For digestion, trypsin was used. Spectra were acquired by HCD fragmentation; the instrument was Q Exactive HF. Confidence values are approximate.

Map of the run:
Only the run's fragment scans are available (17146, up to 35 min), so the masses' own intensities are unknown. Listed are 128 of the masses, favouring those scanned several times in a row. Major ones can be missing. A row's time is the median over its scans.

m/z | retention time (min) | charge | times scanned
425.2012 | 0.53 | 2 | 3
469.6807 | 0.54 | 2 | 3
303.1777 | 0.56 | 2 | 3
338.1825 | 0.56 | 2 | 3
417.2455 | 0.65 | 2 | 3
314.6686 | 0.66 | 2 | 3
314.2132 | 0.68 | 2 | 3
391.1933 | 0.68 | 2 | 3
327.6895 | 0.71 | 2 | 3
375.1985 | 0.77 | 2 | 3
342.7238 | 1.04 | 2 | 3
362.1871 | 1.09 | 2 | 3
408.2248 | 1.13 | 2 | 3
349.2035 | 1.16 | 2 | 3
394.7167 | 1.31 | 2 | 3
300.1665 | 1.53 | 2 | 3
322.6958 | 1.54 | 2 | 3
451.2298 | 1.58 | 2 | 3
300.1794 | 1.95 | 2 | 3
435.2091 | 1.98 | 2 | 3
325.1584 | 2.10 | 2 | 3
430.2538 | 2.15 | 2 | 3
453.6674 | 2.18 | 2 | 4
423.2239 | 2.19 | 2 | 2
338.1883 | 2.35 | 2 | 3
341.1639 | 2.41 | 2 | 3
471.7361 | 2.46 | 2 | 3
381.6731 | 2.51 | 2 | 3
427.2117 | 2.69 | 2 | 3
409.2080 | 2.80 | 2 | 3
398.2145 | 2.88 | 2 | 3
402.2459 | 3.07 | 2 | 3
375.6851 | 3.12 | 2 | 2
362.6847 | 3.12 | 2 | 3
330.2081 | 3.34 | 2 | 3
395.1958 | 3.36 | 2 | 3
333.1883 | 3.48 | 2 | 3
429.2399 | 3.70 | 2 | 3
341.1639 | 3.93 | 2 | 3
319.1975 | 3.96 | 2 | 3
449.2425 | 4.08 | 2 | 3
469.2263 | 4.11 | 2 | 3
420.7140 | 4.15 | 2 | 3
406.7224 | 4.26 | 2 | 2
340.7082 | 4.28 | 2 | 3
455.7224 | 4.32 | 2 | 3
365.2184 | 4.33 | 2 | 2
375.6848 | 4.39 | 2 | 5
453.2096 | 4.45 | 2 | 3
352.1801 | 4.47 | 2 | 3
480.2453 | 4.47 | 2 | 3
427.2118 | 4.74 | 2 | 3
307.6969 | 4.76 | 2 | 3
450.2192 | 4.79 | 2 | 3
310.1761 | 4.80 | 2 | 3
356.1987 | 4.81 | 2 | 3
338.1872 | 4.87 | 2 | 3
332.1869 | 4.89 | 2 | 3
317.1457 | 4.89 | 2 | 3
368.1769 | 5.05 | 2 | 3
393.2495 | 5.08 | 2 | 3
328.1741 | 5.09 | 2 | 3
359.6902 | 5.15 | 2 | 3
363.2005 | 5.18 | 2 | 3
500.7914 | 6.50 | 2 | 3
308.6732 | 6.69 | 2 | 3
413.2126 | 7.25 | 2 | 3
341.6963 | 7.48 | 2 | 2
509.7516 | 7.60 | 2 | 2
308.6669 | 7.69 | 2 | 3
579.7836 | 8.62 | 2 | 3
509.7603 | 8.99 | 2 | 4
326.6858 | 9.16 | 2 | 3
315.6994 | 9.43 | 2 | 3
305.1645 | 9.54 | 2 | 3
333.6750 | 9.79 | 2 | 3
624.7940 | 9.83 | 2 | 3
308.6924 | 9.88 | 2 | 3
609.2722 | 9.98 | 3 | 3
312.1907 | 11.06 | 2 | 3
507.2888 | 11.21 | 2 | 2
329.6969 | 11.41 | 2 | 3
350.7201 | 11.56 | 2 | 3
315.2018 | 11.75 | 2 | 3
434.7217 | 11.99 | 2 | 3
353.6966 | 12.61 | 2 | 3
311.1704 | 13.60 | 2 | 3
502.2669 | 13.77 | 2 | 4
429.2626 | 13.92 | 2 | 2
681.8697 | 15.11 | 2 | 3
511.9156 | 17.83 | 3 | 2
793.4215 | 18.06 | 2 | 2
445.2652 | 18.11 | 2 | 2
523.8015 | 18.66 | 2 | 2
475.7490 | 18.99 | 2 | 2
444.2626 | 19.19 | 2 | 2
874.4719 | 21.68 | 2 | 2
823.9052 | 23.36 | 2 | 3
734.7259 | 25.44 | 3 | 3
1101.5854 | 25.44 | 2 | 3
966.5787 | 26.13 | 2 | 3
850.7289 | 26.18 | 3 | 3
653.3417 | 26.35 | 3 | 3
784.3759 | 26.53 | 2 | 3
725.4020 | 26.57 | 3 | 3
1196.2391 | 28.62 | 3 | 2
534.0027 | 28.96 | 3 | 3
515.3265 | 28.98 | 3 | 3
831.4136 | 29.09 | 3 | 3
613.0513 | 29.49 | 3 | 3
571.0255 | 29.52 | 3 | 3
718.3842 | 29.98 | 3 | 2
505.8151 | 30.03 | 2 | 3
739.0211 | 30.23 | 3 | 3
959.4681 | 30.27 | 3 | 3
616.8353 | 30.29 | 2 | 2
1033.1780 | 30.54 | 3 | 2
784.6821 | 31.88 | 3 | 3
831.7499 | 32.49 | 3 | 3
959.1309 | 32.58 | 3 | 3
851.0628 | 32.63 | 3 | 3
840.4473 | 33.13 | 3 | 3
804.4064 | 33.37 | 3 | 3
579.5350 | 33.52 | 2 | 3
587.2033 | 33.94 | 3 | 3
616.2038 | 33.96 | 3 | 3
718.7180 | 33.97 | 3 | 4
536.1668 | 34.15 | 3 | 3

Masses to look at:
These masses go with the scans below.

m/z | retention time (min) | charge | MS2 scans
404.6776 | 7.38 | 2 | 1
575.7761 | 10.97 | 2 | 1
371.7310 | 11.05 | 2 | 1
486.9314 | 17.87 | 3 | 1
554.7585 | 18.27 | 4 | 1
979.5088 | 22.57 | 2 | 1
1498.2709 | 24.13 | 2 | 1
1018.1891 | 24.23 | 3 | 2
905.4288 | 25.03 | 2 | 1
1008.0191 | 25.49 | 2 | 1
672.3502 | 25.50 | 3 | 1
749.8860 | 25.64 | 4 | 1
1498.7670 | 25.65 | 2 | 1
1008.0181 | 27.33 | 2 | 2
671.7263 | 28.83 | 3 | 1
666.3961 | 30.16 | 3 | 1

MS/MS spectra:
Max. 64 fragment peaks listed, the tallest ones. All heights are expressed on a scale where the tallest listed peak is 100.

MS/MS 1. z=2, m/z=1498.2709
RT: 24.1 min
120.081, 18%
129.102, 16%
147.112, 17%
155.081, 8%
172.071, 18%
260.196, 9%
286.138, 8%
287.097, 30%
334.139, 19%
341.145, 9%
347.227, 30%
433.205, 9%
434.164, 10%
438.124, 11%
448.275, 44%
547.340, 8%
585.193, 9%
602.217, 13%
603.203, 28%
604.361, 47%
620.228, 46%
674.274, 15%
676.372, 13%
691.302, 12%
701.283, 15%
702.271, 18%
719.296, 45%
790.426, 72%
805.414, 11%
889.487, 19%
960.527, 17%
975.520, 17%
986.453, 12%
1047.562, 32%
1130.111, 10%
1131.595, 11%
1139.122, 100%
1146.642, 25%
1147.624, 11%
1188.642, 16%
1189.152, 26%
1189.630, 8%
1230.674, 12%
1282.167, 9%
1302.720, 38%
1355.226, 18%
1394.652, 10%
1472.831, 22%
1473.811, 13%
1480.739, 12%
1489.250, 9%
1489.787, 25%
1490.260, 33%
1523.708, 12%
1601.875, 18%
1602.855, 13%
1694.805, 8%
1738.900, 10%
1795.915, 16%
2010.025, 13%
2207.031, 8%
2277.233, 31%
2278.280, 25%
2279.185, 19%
Matched peaks:
1139.122  y24^2+
790.426  y8
604.361  y6
620.228  b6
719.296  b7
448.275  y4
1302.720  y14
1047.562  y11
2277.233  y24
347.227  y3
287.097  b3
603.203  b6-NH3
1189.152  y25^2+ isotope
1146.642  y12
1472.831  y16
334.139  int. FGE
889.487  y9
702.271  b7-NH3
172.071  b2
1355.226  y28^2+
120.081  imm F
1601.875  y17
147.112  y1
960.527  y10
1188.642  y25^2+
129.102  y1-H2O
701.283  b7-H2O
602.217  b6-H2O
986.453  b10
1523.708  b15
691.302  a7
434.164  b4
1394.652  b14
1130.111  y24-H2O^2+
260.196  y2
433.205  int. FGEV
1489.250  parent-H2O^2+
155.081  int. PG
286.138  int. GEV
547.340  y5
First choice: NGDFGEVPGITLGHEGIGVVSAVGEGVTSLK [almost certain]

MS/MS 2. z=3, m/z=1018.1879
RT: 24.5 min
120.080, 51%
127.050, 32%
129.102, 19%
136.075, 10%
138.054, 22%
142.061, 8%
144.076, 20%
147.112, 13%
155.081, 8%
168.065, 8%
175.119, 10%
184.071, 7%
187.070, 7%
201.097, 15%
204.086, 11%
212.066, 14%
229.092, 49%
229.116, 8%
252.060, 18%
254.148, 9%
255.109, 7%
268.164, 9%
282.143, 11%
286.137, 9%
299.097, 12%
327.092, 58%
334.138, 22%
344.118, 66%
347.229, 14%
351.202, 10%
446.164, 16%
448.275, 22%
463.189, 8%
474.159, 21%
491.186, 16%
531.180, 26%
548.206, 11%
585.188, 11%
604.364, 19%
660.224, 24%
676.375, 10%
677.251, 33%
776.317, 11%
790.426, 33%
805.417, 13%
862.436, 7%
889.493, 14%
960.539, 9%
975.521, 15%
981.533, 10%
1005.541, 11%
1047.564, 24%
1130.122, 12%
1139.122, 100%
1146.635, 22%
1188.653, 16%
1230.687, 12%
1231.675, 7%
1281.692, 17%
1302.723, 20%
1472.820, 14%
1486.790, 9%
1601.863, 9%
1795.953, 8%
Against scan 1, this peptide measures about 57.01 Da heavier. The peaks in common include scan 1's y10, y11, y12, y14, y16, y17, y24^2+ and y25^2+. Shifted by that mass: scan 1's b2 to 229.092, b3 to 344.118, b4 to 491.186, b6 to 677.251, b7 to 776.317.
Matched peaks:
1139.122  y24^2+
344.118  b3
327.092  b3-NH3
120.080  imm F
229.092  b2
790.426  y8
677.251  b6
531.180  b5-NH3
660.224  b6-NH3
1047.564  y11
1146.635  y12
334.138  int. FGE
448.275  y4
474.159  b4-NH3
1302.723  y14
144.076  a1
604.364  y6
129.102  y1-H2O
1281.692  y27^2+
491.186  b4
1188.653  y25^2+
201.097  a2
889.493  y9
347.229  y3
212.066  b2-NH3
1472.820  y16
147.112  y1
1130.122  y24-H2O^2+
1005.541  y21^2+
776.317  b7
548.206  b5
254.148  int. VPG
268.164  int. PGI
286.137  int. GEV
960.539  y10
1601.863  y17
229.116  int. EV
463.189  a4
1795.953  y19
155.081  int. PG
187.070  int. GE
First choice: (+57.02)-NGDFGEVPGITLGHEGIGVVSAVGEGVTSLK [about even]

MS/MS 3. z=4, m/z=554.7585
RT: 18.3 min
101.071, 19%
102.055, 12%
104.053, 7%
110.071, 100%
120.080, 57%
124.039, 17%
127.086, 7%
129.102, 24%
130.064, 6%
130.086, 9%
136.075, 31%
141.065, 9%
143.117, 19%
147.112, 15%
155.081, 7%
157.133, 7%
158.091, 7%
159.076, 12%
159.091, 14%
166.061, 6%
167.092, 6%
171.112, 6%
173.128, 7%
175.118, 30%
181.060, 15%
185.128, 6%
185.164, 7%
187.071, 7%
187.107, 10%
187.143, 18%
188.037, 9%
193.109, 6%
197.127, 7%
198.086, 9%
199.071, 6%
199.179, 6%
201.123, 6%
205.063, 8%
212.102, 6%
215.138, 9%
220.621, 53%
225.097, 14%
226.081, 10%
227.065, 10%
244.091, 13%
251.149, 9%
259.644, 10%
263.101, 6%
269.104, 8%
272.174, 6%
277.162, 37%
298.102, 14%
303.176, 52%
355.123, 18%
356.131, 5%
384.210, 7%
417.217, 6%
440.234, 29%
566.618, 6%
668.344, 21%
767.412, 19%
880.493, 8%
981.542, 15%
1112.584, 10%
Matched peaks:
110.071  imm H
120.080  imm F
220.621  y4^2+
303.176  y3
277.162  y5^2+
175.118  y1
440.234  y4
668.344  y6
767.412  y7
101.071  a1
355.123  b4-NH3
187.143  int. TI-CO
981.542  y9
225.097  int. SH
298.102  b3-NH3
244.091  b2
159.076  int. DA-CO
1112.584  y10
187.107  int. VS
227.065  b2-NH3
226.081  b2-H2O
251.149  int. LH
215.138  int. TI
205.063  int. GM(+15.99)
880.493  y8
269.104  int. HM
384.210  y7^2+
104.053  imm M
187.071  int. DA
158.091  y1-NH3
197.127  int. TI-H2O
263.101  int. FD
417.217  y11^3+
566.618  y15^3+
First choice: QDAGM(+15.99)FDVSHMTIVDLHGAR [highly likely] / QDAGMFDVSHM(+15.99)TIVDLHGAR [less likely]

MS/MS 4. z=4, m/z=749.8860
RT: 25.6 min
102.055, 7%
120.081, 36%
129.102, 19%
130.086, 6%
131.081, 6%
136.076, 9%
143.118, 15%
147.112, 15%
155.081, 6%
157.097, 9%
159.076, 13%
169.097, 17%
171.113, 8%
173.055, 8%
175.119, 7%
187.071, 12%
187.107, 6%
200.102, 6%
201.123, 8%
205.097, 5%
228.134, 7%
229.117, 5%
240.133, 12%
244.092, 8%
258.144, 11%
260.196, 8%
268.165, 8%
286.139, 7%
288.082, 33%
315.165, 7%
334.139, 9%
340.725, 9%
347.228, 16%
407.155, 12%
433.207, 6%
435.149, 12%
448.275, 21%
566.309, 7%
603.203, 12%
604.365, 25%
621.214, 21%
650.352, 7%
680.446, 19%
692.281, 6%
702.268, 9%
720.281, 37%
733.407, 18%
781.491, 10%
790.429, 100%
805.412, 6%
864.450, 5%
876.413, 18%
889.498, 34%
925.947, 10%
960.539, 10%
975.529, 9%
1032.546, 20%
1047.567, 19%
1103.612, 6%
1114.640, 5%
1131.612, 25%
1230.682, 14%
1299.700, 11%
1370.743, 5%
Relative to scan 1, this peptide measures about 0.99 Da heavier. The peaks in common include that scan's y2, y3, y4, y6, y8, y9, y10 and y11. Shifted by that mass: that scan's b2 to 173.055, b3 to 288.082, b4 to 435.149, b6 to 621.214, b7 to 720.281.
Matched peaks:
790.429  y8
720.281  b7
120.081  imm F
889.498  y9
288.082  b3
604.365  y6
621.214  b6
448.275  y4
129.102  y1-H2O
1047.567  y11
876.413  b18^2+
733.407  y7
169.097  int. VS-H2O
347.228  y3
147.112  y1
143.118  int. GI-CO
159.076  int. SA
435.149  b4
603.203  b6-H2O
407.155  a4
187.071  int. GE
240.133  int. VSA-H2O
258.144  int. VSA
925.947  b19^2+
960.539  y10
334.139  int. FGE
157.097  int. GV
702.268  b7-H2O
260.196  y2
171.113  int. GI
268.165  int. PGI
173.055  b2
244.092  int. GEG
201.123  int. VT
102.055  imm E
228.134  int. GIG
286.139  int. GEV
315.165  int. SAVG
155.081  int. PG
187.107  int. VS
130.086  y1-NH3
131.081  int. SA-CO
433.207  int. FGEV
229.117  int. EV
205.097  int. FG
First choice: N(+0.98)GDFGEVPGITLGHEGIGVVSAVGEGVTSLK [almost certain]

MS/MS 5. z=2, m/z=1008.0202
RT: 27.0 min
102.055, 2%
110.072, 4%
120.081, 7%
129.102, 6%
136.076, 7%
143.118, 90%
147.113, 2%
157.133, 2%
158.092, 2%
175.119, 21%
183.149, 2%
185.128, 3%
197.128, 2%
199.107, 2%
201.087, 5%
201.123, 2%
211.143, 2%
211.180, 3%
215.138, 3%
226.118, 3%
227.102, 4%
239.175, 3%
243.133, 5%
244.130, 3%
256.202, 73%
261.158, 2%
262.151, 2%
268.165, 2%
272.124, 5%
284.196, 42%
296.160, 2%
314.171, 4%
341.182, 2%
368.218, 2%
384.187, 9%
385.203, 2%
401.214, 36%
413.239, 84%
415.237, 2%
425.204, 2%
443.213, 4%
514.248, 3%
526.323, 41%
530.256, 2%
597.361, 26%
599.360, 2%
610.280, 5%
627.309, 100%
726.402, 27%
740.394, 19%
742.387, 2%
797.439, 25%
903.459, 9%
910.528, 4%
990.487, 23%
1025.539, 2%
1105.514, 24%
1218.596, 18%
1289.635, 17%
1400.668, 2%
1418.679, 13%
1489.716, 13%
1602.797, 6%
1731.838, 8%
Matched peaks:
627.309  y5
143.118  a1
413.239  b3
256.202  a2
284.196  b2
526.323  b4
401.214  y3
726.402  b6
597.361  b5
797.439  b7
1105.514  y9
990.487  y8
175.119  y1
740.394  y6
1218.596  y10
1289.635  y11
1489.716  y13
1418.679  y12
384.187  y3-NH3
903.459  y7
1731.838  y15
136.076  imm Y
1602.797  y14
272.124  int. AEA
243.133  int. IE
201.087  int. AE
610.280  y5-NH3
910.528  b8
314.171  int. ELA
443.213  int. ELAE
227.102  int. PE
185.128  int. LA
215.138  int. IE-CO
296.160  int. ELA-H2O
1400.668  y12-H2O
199.107  int. PE-CO
102.055  imm E
183.149  int. IP-CO
211.143  int. IP
158.092  y1-NH3
530.256  y4
157.133  int. LA-CO
First choice: (+57.02)-IIELAEALDSYIPEPER [more likely than not]

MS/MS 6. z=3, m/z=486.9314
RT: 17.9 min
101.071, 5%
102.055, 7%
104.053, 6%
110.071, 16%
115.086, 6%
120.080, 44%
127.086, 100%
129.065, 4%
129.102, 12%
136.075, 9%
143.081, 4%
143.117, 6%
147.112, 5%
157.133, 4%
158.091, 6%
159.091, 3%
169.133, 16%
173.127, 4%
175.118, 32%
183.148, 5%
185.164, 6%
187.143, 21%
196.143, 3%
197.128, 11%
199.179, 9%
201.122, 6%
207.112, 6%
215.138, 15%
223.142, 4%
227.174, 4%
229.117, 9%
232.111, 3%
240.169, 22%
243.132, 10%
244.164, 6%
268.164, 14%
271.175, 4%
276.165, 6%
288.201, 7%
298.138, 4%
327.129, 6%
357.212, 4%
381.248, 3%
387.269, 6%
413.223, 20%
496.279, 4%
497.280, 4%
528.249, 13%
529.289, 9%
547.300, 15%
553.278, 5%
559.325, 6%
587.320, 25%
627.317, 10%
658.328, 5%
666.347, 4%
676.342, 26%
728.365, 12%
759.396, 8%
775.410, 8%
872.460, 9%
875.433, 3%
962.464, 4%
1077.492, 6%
Matched peaks:
175.118  y1
676.342  y5
587.320  b5
547.300  y4
528.249  b9-NH3^2+
529.289  y4-H2O
872.460  y7
775.410  y6
102.055  imm E
288.201  y2
559.325  a5
387.269  y3
158.091  y1-NH3
104.053  imm M
658.328  y5-H2O
357.212  b3
271.175  y2-NH3
First choice: KLDMVPVEC(+57.02)VIR [almost certain]

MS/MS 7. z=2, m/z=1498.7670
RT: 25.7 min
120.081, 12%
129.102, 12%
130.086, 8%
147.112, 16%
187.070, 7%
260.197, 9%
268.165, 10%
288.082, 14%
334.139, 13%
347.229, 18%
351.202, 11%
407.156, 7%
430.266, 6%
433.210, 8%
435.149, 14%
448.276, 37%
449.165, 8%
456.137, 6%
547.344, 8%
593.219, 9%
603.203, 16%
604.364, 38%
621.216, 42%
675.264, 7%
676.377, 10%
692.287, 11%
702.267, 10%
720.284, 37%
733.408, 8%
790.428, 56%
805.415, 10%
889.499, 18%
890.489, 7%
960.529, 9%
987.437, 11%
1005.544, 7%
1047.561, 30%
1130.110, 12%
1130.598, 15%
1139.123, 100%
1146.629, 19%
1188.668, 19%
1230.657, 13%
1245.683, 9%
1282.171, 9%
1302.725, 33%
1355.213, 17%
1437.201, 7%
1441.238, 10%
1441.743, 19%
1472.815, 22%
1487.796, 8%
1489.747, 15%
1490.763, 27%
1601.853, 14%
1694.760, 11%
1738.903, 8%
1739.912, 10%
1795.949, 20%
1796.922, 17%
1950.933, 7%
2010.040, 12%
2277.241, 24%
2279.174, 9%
Same neutral mass as scan 4, at another charge and at about the same time. Recurring here: scan 4's y3, y4, y6, y7, y8, y9, y10 and y11.
Matched peaks:
1139.123  y24^2+
790.428  y8
621.216  b6
604.364  y6
448.276  y4
720.284  b7
1302.725  y14
1047.561  y11
2277.241  y24
1472.815  y16
1795.949  y19
1441.743  y30^2+ isotope
1188.668  y25^2+
1146.629  y12
347.229  y3
889.499  y9
1355.213  y28^2+
603.203  b6-H2O
147.112  y1
1489.747  parent-H2O^2+
1130.598  y24-NH3^2+
288.082  b3
1601.853  y17
435.149  b4
334.139  int. FGE
129.102  y1-H2O
120.081  imm F
1130.110  y24-H2O^2+
987.437  b10
692.287  a7
1739.912  y18 isotope
1441.238  y30^2+
702.267  b7-H2O
268.165  int. PGI
1245.683  y13
593.219  a6
960.529  y10
260.197  y2
547.344  y5
1738.903  y18
733.408  y7
433.210  int. FGEV
449.165  int. DFGE
130.086  y1-NH3
407.156  a4
187.070  int. GE
1005.544  y21^2+
430.266  y4-H2O
First choice: N(+0.98)GDFGEVPGITLGHEGIGVVSAVGEGVTSLK [almost certain]

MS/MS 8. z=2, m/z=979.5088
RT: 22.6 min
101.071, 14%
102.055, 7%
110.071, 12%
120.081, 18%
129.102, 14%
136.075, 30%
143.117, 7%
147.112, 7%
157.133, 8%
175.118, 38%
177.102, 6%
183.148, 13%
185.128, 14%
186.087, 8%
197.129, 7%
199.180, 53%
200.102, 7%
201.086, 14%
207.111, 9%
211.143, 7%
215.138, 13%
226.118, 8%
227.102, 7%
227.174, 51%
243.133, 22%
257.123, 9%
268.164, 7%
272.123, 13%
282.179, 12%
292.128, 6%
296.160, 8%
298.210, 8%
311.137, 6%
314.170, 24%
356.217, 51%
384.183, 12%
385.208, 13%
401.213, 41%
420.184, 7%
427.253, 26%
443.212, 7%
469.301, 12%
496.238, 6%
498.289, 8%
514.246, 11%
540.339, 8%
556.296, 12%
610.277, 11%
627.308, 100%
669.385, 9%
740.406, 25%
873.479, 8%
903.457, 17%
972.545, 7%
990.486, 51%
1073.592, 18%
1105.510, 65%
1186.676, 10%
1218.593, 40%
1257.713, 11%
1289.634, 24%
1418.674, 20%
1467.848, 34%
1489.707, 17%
Matched peaks:
627.308  y5
1105.510  y9
199.180  a2
990.486  y8
227.174  b2
356.217  b3
401.213  y3
1218.593  y10
175.118  y1
136.075  imm Y
427.253  int. IELA
1289.634  y11
314.170  int. ELA
243.133  int. IE
1418.674  y12
903.457  y7
1489.707  y13
201.086  int. AE
185.128  int. LA
385.208  int. LAEA
215.138  int. IE-CO
183.148  int. IP-CO
272.123  int. AEA
469.301  b4
384.183  y3-NH3
610.277  y5-NH3
669.385  b6
540.339  b5
157.133  int. LA-CO
296.160  int. ELA-H2O
211.143  int. IP
443.212  int. ELAE
227.102  int. PE
102.055  imm E
First choice: IIELAEALDSYIPEPER [almost certain]

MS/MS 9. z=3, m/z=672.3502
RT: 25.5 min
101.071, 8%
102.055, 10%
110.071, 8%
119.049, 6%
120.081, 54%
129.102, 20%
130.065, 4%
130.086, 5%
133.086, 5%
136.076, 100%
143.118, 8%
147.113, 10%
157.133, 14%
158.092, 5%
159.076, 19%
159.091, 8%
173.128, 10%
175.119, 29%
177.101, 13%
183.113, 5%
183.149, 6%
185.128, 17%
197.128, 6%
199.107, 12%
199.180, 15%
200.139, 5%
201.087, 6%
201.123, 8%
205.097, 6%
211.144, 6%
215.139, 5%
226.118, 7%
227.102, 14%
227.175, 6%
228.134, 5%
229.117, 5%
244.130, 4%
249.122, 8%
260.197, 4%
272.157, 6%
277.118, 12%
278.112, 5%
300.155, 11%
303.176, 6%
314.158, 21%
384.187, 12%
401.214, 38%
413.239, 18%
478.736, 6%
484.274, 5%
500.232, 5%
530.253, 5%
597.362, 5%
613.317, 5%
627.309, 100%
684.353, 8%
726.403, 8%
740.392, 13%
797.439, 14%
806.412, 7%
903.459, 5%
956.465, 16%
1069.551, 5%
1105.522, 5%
Matched peaks:
627.309  y5
136.076  imm Y
401.214  y3
175.119  y1
314.158  y5^2+
413.239  b3
185.128  int. LA
797.439  b7
157.133  int. LA-CO
227.102  int. PE
740.392  y6
384.187  y3-NH3
199.107  int. PE-CO
300.155  int. ALD
102.055  imm E
143.118  a1
201.123  int. LD-CO
726.403  b6
201.087  int. AE
183.149  int. IP-CO
211.144  int. IP
530.253  y4
229.117  int. LD
597.362  b5
1105.522  y9
158.092  y1-NH3
903.459  y7
First choice: (+57.02)-IIELAEALDSYIPEPER [about even] / IIE(+57.02)LAEALDSYIPEPER [less likely]

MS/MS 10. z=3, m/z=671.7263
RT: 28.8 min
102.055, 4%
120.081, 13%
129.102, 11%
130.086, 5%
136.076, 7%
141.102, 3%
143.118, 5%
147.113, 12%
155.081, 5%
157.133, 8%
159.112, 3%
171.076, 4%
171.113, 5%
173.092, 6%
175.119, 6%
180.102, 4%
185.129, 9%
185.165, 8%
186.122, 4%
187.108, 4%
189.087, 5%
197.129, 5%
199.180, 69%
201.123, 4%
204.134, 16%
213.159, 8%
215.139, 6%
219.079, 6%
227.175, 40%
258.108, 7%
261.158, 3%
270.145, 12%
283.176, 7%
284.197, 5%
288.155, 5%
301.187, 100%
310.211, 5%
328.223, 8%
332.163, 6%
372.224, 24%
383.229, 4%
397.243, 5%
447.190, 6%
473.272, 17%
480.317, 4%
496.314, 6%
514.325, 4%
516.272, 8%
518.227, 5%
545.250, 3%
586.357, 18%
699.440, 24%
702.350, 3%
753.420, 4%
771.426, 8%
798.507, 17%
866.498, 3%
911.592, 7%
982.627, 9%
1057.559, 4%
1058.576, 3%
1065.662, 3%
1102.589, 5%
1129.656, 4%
Matched peaks:
301.187  y3
199.180  a2
227.175  b2
372.224  y4
699.440  y7
586.357  y6
473.272  y5
798.507  y8
204.134  y2
147.113  y1
270.145  int. TAP
129.102  y1-H2O
982.627  y10
185.129  int. AL
157.133  int. AL-CO
213.159  int. LV
328.223  b3
771.426  b8
185.165  int. LV-CO
258.108  int. AAD
911.592  y9
283.176  y3-H2O
496.314  b5-H2O
219.079  int. M(+15.99)A
173.092  int. TA
447.190  int. ADIM(+15.99)
215.139  int. IT
332.163  int. IM(+15.99)A
310.211  b3-H2O
189.087  int. TS
288.155  int. TSV
130.086  y1-NH3
155.081  int. PG
143.118  int. VA-CO
171.113  int. VA
1102.589  b11
284.197  int. ALV
197.129  int. IT-H2O
397.243  b4-H2O
171.076  int. TS-H2O
383.229  int. LTAP
514.325  b5
1129.656  y11
187.108  y2-NH3
753.420  b8-H2O
186.122  y2-H2O
1065.662  y11-CH4SO
866.498  b9-H2O
First choice: IITSVAADIM(+15.99)ALVLLTAPGK [almost certain]

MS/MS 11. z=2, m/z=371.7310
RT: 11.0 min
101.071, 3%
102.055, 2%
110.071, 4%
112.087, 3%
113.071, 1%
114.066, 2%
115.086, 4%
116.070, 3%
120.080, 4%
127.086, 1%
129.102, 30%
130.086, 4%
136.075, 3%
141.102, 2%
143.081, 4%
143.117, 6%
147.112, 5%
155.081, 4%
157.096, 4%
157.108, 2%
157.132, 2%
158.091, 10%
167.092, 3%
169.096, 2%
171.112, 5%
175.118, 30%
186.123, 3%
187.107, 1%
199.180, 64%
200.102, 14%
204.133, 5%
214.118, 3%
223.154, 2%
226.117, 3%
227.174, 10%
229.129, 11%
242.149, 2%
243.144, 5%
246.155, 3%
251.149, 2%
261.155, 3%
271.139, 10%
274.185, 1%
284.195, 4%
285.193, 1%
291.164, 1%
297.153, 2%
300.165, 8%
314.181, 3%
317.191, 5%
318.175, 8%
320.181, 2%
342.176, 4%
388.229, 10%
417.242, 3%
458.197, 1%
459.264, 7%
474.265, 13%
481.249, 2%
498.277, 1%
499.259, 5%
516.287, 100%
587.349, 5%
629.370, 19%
Matched peaks:
516.287  y6
199.180  a2
175.118  y1
629.370  y7
200.102  int. GAA
229.129  y2-NH3
158.091  y1-NH3
271.139  int. GAAA
388.229  y4
227.174  b2
300.165  y3-NH3
459.264  y5
143.117  int. LG-CO
171.112  int. LG
317.191  y3
499.259  y6-NH3
143.081  int. AA
284.195  b3
115.086  int. AA-CO
112.087  imm R-NH3
246.155  y2
214.118  int. AAA
242.149  int. LGA
157.108  y1-H2O
First choice: LLGAAAAR [almost certain]

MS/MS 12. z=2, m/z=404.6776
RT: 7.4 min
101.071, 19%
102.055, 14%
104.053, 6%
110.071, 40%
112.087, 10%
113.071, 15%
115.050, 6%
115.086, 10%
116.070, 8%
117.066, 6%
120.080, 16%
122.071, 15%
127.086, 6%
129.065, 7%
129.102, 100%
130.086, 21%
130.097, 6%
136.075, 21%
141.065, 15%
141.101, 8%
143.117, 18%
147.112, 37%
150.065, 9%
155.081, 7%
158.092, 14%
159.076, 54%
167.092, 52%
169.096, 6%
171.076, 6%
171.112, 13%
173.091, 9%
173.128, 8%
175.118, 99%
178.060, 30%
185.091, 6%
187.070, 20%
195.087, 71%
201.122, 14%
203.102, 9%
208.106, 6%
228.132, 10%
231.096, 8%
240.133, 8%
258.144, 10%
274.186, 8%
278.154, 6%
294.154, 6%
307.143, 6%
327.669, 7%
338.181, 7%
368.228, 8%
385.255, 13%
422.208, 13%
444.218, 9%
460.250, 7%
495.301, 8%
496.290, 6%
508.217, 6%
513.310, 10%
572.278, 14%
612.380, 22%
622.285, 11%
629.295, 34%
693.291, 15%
Matched peaks:
129.102  y1-H2O
159.076  a2
147.112  y1
130.086  y1-NH3
187.070  b2
102.055  imm E
422.208  y4
622.285  y6
104.053  imm M
278.154  y2
First choice: DAAEGSMK [highly likely]

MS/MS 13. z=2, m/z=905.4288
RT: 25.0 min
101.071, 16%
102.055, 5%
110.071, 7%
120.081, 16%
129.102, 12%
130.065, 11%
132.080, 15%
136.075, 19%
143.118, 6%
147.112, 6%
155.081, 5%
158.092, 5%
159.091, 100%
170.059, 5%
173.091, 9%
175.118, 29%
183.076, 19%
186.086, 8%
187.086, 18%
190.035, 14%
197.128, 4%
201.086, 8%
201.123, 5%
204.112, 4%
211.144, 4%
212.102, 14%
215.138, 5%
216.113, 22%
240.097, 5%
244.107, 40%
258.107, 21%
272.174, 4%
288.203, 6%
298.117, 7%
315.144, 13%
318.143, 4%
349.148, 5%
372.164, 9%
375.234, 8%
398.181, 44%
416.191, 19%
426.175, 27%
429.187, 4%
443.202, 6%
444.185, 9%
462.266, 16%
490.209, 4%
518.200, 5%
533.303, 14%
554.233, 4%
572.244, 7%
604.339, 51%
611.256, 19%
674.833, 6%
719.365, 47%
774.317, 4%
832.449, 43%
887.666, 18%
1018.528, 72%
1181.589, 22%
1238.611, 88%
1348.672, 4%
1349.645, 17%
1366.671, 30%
Matched peaks:
159.091  imm W
1238.611  y11
1018.528  y9
604.339  y6
719.365  y7
832.449  y8
244.107  int. GW
1366.671  y12
175.118  y1
426.175  b4-H2O
216.113  int. GW-CO
1181.589  y10
258.107  b3
416.191  a4
183.076  b2-H2O
611.256  b6-H2O
136.075  imm Y
1349.645  y12-NH3
101.071  imm Q
462.266  y4
533.303  y5
315.144  int. WQ
173.091  a2
444.185  b4
372.164  int. GWQ
201.086  b2
186.086  int. QG
375.234  y3
572.244  b5
443.202  int. AGWQ
674.833  y12-H2O^2+
288.203  y2
349.148  int. QGY
102.055  a1
240.097  b3-H2O
158.092  y1-NH3
201.123  int. SL
554.233  b5-H2O
429.187  int. GWQG
774.317  b7-H2O
First choice: EAGWQGYWIDAASSLR [almost certain]

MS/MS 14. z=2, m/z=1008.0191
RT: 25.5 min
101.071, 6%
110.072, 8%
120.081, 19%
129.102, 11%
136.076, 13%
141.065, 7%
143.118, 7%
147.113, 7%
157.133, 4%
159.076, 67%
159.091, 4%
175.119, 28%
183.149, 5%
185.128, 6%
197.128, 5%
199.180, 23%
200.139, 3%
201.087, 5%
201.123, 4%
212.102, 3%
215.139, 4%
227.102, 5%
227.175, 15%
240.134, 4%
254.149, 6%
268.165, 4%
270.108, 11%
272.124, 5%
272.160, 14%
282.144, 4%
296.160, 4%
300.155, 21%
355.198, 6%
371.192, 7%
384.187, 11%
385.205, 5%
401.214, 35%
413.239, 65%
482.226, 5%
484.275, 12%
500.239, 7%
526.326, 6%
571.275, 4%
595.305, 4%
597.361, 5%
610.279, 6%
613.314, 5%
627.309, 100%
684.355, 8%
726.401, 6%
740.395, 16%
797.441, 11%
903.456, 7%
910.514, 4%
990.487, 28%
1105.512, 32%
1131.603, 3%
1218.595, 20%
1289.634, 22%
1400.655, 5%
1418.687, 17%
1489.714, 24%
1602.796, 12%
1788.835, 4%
Against scan 8, this peptide measures about 57.02 Da heavier. Recurring here: scan 8's y5, y7, y8, y9, y10, y11, y12 and y13. Moved by the same mass: scan 8's b3 to 413.239, b4 to 526.326, b5 to 597.361, b6 to 726.401.
Matched peaks:
627.309  y5
413.239  b3
401.214  y3
1105.512  y9
990.487  y8
175.119  y1
1489.714  y13
199.180  a2
1289.634  y11
300.155  int. IE(+57.02)
1218.595  y10
1418.687  y12
740.395  y6
227.175  b2
272.160  int. IE(+57.02)-CO
136.076  imm Y
484.275  int. IE(+57.02)LA
1602.796  y14
797.441  b7
384.187  y3-NH3
903.456  y7
371.192  int. E(+57.02)LA
526.326  b4
610.279  y5-NH3
726.401  b6
185.128  int. LA
227.102  int. PE
1400.655  y12-H2O
597.361  b5
201.087  int. AE
385.205  int. LAEA
272.124  int. AEA
282.144  int. IE(+57.02)-H2O
157.133  int. LA-CO
First choice: IIE(+57.02)LAEALDSYIPEPER [more likely than not] / (+57.02)-IIELAEALDSYIPEPER [less likely]

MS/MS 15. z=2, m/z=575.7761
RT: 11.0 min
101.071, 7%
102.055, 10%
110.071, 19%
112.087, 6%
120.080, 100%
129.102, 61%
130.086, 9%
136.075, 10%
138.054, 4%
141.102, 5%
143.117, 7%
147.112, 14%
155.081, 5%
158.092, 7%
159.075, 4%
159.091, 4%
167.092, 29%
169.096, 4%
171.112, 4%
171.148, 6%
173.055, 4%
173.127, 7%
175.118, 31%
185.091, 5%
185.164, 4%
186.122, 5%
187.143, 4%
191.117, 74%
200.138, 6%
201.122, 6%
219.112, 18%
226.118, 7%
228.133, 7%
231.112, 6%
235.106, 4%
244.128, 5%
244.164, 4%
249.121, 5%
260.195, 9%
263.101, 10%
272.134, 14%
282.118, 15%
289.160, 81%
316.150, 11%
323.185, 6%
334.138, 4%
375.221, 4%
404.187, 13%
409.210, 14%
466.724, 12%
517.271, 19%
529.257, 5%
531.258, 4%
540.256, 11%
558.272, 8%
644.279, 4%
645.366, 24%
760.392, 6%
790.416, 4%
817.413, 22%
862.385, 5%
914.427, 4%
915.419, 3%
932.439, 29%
Matched peaks:
120.080  imm F
289.160  y2
191.117  a2
175.118  y1
932.439  y8
645.366  y5
817.413  y7
517.271  y4
219.112  b2
409.210  y7^2+
272.134  y2-NH3
404.187  y3
466.724  y8^2+
540.256  y9^2+
263.101  int. FD
158.092  y1-NH3
760.392  y6
112.087  imm R-NH3
323.185  y5^2+
244.128  int. DK
862.385  b8
334.138  b3
235.106  int. FD-CO
173.055  int. DG
914.427  y8-H2O
915.419  y8-NH3
First choice: AFDGDKLDNR [almost certain]

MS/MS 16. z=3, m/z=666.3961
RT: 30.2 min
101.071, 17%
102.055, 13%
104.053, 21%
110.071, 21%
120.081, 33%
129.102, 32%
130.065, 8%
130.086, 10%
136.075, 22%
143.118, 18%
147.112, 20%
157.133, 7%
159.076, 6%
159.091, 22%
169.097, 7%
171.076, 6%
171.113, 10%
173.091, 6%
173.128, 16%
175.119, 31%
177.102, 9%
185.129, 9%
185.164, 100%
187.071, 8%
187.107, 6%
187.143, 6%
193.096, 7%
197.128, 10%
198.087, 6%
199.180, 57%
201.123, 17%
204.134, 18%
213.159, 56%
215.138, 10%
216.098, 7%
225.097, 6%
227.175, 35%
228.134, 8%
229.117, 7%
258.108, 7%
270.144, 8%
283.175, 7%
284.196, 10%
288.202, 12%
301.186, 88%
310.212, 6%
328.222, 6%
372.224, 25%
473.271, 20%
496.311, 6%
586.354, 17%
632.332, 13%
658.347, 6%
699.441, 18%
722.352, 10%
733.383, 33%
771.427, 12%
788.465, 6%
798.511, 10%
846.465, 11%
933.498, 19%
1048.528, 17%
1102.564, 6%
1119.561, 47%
Compared with scan 10, the neutral mass is about 15.99 Da lighter. Recurring here: that scan's y1, y2, y3, y4, y5, y6, y7 and y8.
Matched peaks:
301.186  y3
199.180  a2
227.175  b2
129.102  y1-H2O
372.224  y4
104.053  imm M
147.112  y1
473.271  y5
699.441  y7
204.134  y2
586.354  y6
771.427  b8
798.511  y8
130.086  y1-NH3
284.196  int. ALV
270.144  int. TAP
228.134  y5-H2O^2+
283.175  y3-H2O
258.108  int. AAD
328.222  b3
496.311  b5-H2O
310.212  b3-H2O
187.107  y2-NH3
First choice: IITSVAADIMALVLLTAPGK [almost certain]

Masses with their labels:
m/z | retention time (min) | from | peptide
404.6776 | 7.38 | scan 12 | DAAEGSMK
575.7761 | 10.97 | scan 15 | AFDGDKLDNR
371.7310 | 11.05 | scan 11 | LLGAAAAR
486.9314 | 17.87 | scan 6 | KLDMVPVEC(+57.02)VIR
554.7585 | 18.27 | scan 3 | QDAGM(+15.99)FDVSHMTIVDLHGAR (site uncertain)
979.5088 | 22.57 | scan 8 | IIELAEALDSYIPEPER
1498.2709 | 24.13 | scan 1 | NGDFGEVPGITLGHEGIGVVSAVGEGVTSLK
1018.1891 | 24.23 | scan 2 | (+57.02)-NGDFGEVPGITLGHEGIGVVSAVGEGVTSLK (uncertain)
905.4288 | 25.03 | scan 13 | EAGWQGYWIDAASSLR
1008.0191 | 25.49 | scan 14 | IIE(+57.02)LAEALDSYIPEPER (site uncertain)
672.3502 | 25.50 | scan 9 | (+57.02)-IIELAEALDSYIPEPER (only a guess)
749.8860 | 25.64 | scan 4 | N(+0.98)GDFGEVPGITLGHEGIGVVSAVGEGVTSLK
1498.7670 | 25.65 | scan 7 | N(+0.98)GDFGEVPGITLGHEGIGVVSAVGEGVTSLK
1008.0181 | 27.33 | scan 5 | (+57.02)-IIELAEALDSYIPEPER (uncertain)
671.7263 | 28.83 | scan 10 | IITSVAADIM(+15.99)ALVLLTAPGK
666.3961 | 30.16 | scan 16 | IITSVAADIMALVLLTAPGK